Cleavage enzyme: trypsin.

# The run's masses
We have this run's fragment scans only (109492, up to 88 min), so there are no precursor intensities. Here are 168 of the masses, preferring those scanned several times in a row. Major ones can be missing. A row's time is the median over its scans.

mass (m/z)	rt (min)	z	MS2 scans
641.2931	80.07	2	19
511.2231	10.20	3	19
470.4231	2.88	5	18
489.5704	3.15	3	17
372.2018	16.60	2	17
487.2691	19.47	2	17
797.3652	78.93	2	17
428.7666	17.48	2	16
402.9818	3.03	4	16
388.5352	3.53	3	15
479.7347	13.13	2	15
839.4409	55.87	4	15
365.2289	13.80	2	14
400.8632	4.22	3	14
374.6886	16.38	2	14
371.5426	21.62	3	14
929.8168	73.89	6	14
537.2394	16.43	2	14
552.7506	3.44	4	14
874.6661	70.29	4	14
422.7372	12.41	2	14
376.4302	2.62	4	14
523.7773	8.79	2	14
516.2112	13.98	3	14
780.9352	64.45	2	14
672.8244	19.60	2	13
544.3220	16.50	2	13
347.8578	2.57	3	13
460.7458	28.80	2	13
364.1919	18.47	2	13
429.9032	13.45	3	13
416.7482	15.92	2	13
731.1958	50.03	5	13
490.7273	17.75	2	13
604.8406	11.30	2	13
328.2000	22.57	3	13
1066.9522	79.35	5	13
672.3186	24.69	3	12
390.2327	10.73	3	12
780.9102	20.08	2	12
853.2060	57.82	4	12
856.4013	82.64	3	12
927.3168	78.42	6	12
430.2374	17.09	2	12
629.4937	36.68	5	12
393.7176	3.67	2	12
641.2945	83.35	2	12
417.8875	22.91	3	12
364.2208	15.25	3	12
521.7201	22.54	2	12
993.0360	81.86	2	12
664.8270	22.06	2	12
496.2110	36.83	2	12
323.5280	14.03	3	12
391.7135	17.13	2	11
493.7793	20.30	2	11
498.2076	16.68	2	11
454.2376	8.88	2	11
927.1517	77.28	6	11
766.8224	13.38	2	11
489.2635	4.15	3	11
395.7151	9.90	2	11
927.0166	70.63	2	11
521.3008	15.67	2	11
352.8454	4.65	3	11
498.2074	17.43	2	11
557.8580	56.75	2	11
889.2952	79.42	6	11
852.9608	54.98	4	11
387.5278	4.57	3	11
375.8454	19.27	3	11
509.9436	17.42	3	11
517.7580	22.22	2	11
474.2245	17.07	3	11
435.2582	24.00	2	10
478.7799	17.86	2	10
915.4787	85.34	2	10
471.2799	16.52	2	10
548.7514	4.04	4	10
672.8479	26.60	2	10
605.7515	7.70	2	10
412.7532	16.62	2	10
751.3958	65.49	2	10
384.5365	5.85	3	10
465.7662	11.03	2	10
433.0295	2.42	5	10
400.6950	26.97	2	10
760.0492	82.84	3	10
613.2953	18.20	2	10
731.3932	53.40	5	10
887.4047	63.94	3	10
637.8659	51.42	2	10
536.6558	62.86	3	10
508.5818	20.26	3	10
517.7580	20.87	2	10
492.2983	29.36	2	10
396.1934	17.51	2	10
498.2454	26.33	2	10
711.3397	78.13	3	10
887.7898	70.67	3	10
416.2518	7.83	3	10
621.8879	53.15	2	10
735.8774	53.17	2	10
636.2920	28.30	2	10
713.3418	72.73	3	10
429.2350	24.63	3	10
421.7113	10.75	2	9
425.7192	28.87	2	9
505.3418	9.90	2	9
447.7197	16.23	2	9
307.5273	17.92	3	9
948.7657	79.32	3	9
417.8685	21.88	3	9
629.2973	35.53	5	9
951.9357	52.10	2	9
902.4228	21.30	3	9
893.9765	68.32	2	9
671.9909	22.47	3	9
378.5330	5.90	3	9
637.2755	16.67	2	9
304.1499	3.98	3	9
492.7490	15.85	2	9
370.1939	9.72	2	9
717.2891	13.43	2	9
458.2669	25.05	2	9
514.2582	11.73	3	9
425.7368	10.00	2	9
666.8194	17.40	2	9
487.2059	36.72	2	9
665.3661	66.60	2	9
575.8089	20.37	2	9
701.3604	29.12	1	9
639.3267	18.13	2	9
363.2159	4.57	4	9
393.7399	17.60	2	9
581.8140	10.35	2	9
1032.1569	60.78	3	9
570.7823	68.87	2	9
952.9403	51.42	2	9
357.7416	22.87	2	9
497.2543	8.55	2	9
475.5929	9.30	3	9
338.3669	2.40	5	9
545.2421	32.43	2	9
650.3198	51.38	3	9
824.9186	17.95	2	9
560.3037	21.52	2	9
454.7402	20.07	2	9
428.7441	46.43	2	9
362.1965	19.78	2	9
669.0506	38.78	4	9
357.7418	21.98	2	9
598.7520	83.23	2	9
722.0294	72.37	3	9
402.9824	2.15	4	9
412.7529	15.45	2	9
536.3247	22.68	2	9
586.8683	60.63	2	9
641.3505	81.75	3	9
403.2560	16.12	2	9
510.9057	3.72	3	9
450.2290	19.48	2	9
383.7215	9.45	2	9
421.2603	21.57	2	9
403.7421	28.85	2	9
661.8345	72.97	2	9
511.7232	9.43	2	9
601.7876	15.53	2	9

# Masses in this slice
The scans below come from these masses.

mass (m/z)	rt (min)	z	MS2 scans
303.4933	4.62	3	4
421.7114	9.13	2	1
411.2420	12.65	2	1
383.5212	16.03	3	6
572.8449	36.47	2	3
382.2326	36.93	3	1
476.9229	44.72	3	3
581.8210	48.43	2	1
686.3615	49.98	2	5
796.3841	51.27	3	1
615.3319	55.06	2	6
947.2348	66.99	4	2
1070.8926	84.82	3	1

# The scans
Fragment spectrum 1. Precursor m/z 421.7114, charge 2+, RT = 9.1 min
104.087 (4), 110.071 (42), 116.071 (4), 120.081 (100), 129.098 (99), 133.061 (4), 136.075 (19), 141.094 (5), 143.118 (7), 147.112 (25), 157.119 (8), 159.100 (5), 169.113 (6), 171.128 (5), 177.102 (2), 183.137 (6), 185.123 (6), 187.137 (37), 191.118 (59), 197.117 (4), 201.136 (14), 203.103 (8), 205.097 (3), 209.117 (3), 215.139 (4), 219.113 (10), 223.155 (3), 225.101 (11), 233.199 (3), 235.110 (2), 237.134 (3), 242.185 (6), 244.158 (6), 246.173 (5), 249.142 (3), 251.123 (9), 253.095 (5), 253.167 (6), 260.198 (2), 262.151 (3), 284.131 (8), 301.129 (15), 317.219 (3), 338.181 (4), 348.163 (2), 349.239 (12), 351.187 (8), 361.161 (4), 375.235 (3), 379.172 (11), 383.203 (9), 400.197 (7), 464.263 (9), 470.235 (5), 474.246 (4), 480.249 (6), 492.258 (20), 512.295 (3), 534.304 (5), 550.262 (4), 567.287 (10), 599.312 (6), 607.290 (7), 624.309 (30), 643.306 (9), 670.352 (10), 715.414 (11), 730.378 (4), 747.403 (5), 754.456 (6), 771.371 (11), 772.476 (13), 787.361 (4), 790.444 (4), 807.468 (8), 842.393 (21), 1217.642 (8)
Call: AFGPSHLN 0.90
Ion assignments:
mz,ion
110.07,immonium H
120.08,immonium F
133.06,y1
191.12,a2
219.11,b2
338.18,internal SHL
379.17,internal GPSH
383.20,y3
470.24,y4
550.26,y5-NH3
567.29,y5
624.31,y6
771.37,y7

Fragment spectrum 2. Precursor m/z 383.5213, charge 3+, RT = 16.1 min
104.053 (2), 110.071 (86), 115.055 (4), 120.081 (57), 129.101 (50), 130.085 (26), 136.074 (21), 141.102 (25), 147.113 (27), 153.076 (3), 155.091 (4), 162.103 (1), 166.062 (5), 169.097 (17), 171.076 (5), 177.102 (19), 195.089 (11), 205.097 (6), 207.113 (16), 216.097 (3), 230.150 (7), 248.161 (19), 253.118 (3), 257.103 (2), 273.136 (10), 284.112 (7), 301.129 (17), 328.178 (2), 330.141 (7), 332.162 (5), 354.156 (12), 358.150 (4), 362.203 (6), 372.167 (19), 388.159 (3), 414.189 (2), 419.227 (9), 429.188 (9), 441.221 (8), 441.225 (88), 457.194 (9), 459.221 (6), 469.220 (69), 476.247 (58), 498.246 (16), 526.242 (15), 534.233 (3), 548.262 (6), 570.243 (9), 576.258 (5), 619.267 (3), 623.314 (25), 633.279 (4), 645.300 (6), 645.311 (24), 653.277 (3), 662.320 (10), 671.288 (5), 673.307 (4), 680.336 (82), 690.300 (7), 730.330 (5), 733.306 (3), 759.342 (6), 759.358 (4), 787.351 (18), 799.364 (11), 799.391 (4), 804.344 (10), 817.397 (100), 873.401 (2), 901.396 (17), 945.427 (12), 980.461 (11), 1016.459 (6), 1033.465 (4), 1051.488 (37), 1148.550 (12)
Call: PAYHGFGGNTK 0.99
Ion assignments:
mz,ion
110.07,immonium H
120.08,immonium F
129.10,y1-H2O
130.09,y1-NH3
136.07,immonium Y
141.10,a2
147.11,y1
169.10,b2
177.10,internal GF-CO
195.09,internal HG
205.10,internal GF
216.10,internal NT
230.15,y2-H2O
248.16,y2
273.14,y8³⁺
301.13,internal YH
330.14,internal GGNT
332.16,b3
358.15,internal YHG
362.20,y3
372.17,internal AYH
419.23,y4
429.19,internal AYHG
441.23,a4
459.22,y5-NH3
469.22,b4
476.25,y5
498.25,a5
526.24,b5
623.31,y6
645.31,a6
662.32,y7-H2O
673.31,b6
680.34,y7
730.33,b7
759.36,a8
787.35,b8
799.39,y8-H2O
817.40,y8
873.40,a9
901.40,b9
980.46,y9
1051.49,y10
1148.55,precursor

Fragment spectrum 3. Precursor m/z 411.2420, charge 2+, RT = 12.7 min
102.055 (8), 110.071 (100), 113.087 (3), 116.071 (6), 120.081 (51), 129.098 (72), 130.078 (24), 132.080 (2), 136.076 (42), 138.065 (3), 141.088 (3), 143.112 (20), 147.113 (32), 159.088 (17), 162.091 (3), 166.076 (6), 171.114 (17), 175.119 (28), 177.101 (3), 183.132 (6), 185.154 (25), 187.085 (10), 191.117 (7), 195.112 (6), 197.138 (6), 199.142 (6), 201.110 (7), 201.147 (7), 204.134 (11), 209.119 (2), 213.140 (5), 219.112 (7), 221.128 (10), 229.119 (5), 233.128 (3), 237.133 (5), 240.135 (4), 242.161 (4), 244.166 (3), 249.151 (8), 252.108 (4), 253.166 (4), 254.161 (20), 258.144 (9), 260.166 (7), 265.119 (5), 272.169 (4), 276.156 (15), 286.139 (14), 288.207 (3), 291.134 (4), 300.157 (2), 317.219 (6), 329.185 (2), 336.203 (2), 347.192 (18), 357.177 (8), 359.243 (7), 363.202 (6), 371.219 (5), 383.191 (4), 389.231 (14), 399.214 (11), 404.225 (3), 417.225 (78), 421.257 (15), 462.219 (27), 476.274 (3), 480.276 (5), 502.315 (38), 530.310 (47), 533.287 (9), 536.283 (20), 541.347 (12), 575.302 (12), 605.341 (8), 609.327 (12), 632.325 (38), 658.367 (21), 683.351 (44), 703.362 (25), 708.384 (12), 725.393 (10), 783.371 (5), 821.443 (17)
Call: LVEYIGK 0.80; alternatively LVEYLGK 0.10; alternatively another sequence or form 0.10
Mass alone cannot separate the I and L versions.
Ion assignments under the best match:
mz,ion
102.06,immonium E
136.08,immonium Y
147.11,y1
204.13,y2
317.22,y3
480.28,y4
609.33,y5
708.38,y6
Apparently also in the isolation window: RPYIAGLDAEK/3 at m/z 411.56, with b2 254.16, y2 276.16, y3 347.19, b3 417.23, y4 462.22, b4 530.31, y5 575.30, y6 632.33, b6 658.37, y7 703.36

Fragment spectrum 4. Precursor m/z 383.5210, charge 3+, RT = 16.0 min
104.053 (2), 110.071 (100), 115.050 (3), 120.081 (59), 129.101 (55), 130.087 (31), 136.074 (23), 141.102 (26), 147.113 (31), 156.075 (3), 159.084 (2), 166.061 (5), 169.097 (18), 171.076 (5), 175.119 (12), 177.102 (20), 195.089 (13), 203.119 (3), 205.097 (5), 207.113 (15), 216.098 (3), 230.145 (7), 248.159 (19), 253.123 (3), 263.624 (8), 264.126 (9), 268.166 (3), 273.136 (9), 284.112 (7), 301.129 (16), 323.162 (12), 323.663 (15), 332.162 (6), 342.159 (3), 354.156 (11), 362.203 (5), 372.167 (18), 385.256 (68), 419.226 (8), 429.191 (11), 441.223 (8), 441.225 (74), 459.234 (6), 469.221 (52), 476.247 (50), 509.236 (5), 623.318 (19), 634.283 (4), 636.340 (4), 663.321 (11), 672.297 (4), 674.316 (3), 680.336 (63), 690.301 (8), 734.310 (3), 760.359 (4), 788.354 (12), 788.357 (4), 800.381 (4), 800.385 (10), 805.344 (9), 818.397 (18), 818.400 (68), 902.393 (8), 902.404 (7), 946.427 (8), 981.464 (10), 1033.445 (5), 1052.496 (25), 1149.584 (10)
Same precursor as scan 2 and at about the same time. Shared peaks include scan 2's y1, y2, y3, y4, y5, y6, y7 and y8³⁺.
Call: PAYHGFGGNTK 0.99
Ion assignments:
mz,ion
110.07,immonium H
115.05,internal GG
120.08,immonium F
129.10,y1-H2O
130.09,y1-NH3
136.07,immonium Y
141.10,a2
147.11,y1
169.10,b2
177.10,internal GF-CO
195.09,internal HG
205.10,internal GF
216.10,internal NT
248.16,y2
263.62,b5²⁺
273.14,y8³⁺
301.13,internal YH
332.16,b3
342.16,internal HGF
362.20,y3
372.17,internal AYH
419.23,y4
429.19,internal AYHG
441.23,a4
469.22,b4
476.25,y5
623.32,y6
680.34,y7

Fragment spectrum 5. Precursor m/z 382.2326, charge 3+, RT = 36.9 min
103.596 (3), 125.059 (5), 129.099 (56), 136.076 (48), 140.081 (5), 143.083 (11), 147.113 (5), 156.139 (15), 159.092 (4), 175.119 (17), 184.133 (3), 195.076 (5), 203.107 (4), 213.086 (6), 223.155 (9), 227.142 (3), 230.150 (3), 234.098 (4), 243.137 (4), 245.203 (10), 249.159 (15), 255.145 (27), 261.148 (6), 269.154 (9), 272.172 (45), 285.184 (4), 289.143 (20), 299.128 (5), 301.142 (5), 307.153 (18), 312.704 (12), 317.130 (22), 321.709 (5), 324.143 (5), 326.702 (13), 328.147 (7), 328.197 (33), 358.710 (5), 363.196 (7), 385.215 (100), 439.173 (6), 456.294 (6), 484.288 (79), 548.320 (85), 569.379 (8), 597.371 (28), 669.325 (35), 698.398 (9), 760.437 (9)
Call: RIDVLYLPR 0.99
Ion assignments:
mz,ion
136.08,immonium Y
175.12,y1
255.15,y2-NH3
272.17,y2
456.29,a4
484.29,b4
548.32,y4
569.38,a5
597.37,b5
760.44,b6

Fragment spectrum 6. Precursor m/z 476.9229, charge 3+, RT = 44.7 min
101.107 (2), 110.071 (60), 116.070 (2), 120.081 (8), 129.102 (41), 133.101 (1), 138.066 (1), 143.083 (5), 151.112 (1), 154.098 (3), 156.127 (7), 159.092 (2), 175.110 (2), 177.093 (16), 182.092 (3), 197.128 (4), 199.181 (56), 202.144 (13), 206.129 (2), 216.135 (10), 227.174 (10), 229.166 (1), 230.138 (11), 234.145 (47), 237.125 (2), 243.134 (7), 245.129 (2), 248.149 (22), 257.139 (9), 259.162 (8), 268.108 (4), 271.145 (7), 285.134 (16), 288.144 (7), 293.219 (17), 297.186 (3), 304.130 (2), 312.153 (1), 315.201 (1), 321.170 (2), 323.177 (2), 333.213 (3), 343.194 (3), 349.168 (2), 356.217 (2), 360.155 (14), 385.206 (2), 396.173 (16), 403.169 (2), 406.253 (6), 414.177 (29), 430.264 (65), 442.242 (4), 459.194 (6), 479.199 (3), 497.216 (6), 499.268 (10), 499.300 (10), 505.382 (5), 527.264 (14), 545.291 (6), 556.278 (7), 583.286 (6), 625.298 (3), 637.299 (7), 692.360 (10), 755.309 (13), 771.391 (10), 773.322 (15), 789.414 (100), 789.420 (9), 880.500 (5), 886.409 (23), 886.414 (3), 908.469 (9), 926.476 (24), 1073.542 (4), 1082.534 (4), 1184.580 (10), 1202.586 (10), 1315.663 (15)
Call: LLEFHPFDPVSK 0.99
Ion assignments:
mz,ion
101.11,immonium K
110.07,immonium H
120.08,immonium F
129.10,y1-H2O
197.13,internal PV
199.18,a2
216.14,y2-H2O
227.17,b2
234.15,y2
243.13,internal LE
245.13,internal PF
257.14,internal FH-CO
285.13,internal FH
312.15,internal DPV
315.20,y3-H2O
333.21,y3
356.22,b3
360.16,internal PFD
414.18,internal EFH
430.26,y4
497.22,internal HPFD
527.26,internal LEFH
545.29,y5
556.28,internal PFDPV
692.36,y6
789.41,y7
908.47,y8-H2O
926.48,y8
1073.54,y9
1184.58,y10-H2O
1202.59,y10
1315.66,y11

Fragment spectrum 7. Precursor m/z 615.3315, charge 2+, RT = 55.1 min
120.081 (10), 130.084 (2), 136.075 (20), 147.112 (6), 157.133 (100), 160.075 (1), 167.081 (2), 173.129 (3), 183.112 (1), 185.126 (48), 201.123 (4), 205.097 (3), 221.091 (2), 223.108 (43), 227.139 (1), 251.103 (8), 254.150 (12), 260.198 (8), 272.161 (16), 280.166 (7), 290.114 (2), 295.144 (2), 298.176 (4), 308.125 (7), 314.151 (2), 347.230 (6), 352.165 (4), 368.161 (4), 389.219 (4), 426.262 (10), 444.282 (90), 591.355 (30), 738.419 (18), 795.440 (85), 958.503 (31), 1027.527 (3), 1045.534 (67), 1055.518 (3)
Call: ALSYGFFPSLK 0.99
Ion assignments:
mz,ion
120.08,immonium F
130.08,y1-NH3
136.08,immonium Y
147.11,y1
157.13,a2
173.13,internal LS-CO
183.11,internal LS-H2O
185.13,b2
201.12,internal LS
205.10,internal GF
221.09,internal YG
223.11,internal SY-CO
251.10,internal SY
254.15,b3-H2O
260.20,y2
272.16,b3
280.17,internal PSL-H2O
290.11,internal SYG-H2O
295.14,internal FF
298.18,internal PSL
308.13,internal SYG
347.23,y3
352.17,internal GFF
368.16,internal YGF
389.22,y7-H2O²⁺
444.28,y4
591.36,y5
738.42,y6
795.44,y7
958.50,y8
1027.53,y9-H2O
1045.53,y9

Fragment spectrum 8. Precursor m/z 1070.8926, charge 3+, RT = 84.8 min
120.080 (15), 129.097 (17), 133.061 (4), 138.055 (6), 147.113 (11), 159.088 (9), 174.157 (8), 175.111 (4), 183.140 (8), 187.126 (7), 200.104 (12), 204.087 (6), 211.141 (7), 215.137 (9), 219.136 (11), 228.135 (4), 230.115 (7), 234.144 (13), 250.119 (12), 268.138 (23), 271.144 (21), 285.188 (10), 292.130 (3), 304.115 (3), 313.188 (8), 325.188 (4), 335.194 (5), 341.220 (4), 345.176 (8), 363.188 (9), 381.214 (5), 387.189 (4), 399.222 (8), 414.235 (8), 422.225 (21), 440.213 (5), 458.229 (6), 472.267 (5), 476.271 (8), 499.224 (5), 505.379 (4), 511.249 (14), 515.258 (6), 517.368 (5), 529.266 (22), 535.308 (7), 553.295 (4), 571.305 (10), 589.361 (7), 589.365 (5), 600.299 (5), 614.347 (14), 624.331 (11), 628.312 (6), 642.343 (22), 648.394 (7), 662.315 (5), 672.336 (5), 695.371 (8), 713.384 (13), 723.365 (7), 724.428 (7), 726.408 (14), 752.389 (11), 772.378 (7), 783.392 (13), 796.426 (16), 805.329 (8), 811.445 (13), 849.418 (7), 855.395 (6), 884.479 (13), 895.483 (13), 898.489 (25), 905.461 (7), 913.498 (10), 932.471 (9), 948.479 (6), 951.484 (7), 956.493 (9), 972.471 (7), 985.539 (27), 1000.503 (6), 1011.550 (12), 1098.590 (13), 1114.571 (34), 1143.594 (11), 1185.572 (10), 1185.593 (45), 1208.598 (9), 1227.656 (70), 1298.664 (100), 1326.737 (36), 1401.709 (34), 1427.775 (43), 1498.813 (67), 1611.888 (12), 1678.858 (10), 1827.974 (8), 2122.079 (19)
Call: LTAYELLHDEIPSTLITDSSISYLISTSK 0.90
Ion assignments:
mz,ion
147.11,y1
215.14,b2
234.14,y2
304.12,internal TDS
335.19,y3
399.22,internal IPST
422.23,y4
535.31,y5
648.39,y6
783.39,b14-H2O²⁺
811.45,y7
898.49,y8
948.48,y18-NH3²⁺
1098.59,y10
1185.57,b10
1298.66,b11
1401.71,y13
1678.86,b15-H2O

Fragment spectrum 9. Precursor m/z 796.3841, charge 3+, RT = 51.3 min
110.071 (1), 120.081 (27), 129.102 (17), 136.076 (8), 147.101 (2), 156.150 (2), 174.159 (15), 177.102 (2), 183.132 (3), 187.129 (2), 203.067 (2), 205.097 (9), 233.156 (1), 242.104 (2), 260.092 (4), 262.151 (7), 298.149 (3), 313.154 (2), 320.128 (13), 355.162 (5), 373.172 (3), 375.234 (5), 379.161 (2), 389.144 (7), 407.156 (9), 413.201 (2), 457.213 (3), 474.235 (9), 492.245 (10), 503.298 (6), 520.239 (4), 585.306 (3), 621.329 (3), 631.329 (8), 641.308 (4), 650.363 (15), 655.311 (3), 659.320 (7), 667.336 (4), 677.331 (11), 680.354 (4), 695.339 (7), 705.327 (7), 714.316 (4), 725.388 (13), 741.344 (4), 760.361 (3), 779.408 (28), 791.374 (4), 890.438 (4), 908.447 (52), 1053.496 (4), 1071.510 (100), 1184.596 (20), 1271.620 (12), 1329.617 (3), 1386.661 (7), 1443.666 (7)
Call: MAEGLHRFGDSLYEEFQISR at M+2 0.99
Ion assignments:
mz,ion
110.07,immonium H
120.08,immonium F
136.08,immonium Y
177.10,internal FG-CO
203.07,internal DS
205.10,internal FG
262.15,y2
373.17,internal GDSL
375.23,y3
389.14,b4
407.16,internal FGDS
503.30,y4
650.36,y5
779.41,y6
890.44,y7-H2O
908.45,y7
1053.50,y8-H2O
1071.51,y8
1184.60,y9
1271.62,y10
1386.66,y11
1443.67,y12

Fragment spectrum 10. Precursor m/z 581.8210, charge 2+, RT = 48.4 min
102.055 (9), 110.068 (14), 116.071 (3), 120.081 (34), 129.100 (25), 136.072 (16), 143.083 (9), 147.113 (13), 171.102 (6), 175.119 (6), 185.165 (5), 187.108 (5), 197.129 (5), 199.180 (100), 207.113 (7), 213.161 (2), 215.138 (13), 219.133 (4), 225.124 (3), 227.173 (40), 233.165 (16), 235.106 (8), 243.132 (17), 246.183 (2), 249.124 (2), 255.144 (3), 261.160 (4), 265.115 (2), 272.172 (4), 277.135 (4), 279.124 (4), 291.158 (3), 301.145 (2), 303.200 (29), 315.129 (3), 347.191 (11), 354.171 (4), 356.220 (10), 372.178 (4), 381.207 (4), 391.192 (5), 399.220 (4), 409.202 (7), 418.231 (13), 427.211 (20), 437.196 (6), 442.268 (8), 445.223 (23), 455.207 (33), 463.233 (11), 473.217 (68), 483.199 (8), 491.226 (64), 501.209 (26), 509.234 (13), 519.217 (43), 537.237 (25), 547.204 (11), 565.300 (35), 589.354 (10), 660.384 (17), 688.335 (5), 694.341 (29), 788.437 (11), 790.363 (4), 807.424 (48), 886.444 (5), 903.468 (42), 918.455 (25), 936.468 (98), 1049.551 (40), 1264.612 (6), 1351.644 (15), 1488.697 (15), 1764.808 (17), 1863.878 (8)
Call: ILELEFDGVK 0.99
Ion assignments:
mz,ion
102.06,immonium E
120.08,immonium F
147.11,y1
199.18,a2
215.14,internal LE-CO
225.12,internal LE-H2O
227.17,b2
243.13,internal LE
246.18,y2
303.20,y3
356.22,b3
372.18,internal ELE
418.23,y4
565.30,y5
694.34,y6
807.42,y7
918.46,y8-H2O
936.47,y8
1049.55,y9

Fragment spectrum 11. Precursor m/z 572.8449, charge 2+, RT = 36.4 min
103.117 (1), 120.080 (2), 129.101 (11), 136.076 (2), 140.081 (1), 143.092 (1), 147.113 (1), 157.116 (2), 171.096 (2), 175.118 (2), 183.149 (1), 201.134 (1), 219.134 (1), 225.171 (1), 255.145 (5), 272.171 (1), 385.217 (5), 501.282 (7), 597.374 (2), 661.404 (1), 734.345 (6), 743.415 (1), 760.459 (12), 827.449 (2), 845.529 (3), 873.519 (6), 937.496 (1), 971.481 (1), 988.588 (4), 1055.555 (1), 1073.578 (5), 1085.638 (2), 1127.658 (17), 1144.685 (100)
Same neutral mass as scan 5, at another charge. Shared peaks include scan 5's b5, y1 and y2.
Call: RIDVLYLPR 0.99
Ion assignments:
mz,ion
136.08,immonium Y
175.12,y1
255.15,y2-NH3
272.17,y2
385.22,b3
597.37,b5
661.40,y5
743.42,b6-NH3
760.46,y6
845.53,a7
873.52,b7
988.59,y8
1144.69,precursor

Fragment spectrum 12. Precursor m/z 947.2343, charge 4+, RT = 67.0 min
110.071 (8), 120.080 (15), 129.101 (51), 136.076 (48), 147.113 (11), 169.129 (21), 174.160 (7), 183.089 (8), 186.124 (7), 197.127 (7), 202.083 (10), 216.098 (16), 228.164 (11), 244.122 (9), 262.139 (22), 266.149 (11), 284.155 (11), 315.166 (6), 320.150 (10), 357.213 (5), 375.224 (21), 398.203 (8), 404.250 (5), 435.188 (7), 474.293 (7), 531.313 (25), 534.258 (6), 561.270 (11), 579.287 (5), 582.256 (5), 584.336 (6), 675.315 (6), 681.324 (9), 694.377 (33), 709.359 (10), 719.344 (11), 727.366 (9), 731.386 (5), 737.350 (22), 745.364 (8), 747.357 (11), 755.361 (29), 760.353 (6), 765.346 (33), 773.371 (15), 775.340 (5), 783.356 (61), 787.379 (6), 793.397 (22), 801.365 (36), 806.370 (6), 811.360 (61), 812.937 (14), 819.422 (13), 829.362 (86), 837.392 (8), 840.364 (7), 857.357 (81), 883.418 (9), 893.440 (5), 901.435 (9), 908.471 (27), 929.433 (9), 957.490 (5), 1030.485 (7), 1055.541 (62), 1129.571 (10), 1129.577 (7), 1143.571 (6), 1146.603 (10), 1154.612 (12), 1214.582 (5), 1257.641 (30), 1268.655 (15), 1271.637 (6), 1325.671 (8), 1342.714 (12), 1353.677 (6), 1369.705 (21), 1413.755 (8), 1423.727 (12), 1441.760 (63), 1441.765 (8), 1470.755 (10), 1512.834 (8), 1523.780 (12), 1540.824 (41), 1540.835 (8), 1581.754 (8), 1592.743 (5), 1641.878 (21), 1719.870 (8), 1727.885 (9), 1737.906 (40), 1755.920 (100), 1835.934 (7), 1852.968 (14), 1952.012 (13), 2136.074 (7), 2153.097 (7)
Call: VKENLFFNHQLAVTNPVSNYTTNVFDVYGVIDK 0.99
Ion assignments:
mz,ion
110.07,immonium H
120.08,immonium F
129.10,y1-H2O
136.08,immonium Y
147.11,y1
197.13,internal PV
202.08,internal SN
216.10,internal TN
262.14,y2
315.17,internal VTN
357.21,b3
375.22,y3
398.20,internal NPVS
435.19,internal DVYG
474.29,y4
531.31,y5
561.27,internal PVSNY
584.34,b5
694.38,y6
727.37,y13-NH3²⁺
812.94,b14-NH3²⁺
908.47,y8
1055.54,y9
1129.58,b9
1154.61,y10
1257.64,b10
1268.66,y11
1369.71,y12
1413.76,a12
1441.76,b12
1470.76,y13
1512.83,a13
1540.82,b13
1641.88,b14
1737.91,b15-H2O
1755.92,b15
1835.93,b16-NH3
1852.97,b16
2136.07,b19-NH3
2153.10,b19

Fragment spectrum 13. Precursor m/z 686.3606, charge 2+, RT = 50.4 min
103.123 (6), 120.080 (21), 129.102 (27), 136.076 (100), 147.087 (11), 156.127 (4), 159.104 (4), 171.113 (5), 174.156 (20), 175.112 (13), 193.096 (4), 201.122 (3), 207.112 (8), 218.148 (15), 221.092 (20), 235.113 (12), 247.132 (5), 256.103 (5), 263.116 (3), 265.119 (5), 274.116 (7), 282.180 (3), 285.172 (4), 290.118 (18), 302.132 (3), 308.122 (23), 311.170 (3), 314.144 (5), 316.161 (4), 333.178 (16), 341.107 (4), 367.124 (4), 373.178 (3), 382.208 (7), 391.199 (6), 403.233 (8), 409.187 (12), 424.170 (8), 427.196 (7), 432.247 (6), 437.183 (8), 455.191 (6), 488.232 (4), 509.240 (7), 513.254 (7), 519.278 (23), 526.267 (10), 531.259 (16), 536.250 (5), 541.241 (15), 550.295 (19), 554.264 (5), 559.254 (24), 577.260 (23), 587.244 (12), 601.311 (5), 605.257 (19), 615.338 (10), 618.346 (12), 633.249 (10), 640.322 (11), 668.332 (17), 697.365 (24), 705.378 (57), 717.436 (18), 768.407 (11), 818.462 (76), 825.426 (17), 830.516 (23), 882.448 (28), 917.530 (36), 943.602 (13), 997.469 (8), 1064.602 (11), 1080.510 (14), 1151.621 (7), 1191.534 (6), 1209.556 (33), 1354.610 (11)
Call: no confident match

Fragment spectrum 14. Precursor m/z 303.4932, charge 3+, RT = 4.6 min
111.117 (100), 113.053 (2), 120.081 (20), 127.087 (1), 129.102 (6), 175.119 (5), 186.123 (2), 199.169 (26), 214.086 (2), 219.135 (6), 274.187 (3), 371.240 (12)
Call: FGCLDPVR at M+2 0.35; alternatively another sequence or form 0.65
Ion assignments:
mz,ion
120.08,immonium F
175.12,y1
186.12,y3²⁺
274.19,y2
371.24,y3

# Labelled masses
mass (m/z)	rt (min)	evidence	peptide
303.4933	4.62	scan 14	FGCLDPVR at M+2 (only a guess)
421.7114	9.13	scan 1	AFGPSHLN
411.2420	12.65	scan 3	LVEYIGK (I or L uncertain)
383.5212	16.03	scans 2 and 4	PAYHGFGGNTK
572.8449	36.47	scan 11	RIDVLYLPR
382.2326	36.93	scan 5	RIDVLYLPR
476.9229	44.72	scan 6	LLEFHPFDPVSK
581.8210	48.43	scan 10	ILELEFDGVK
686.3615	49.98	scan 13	unknown
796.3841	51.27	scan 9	MAEGLHRFGDSLYEEFQISR at M+2
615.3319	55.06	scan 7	ALSYGFFPSLK
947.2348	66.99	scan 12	VKENLFFNHQLAVTNPVSNYTTNVFDVYGVIDK
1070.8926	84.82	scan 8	LTAYELLHDEIPSTLITDSSISYLISTSK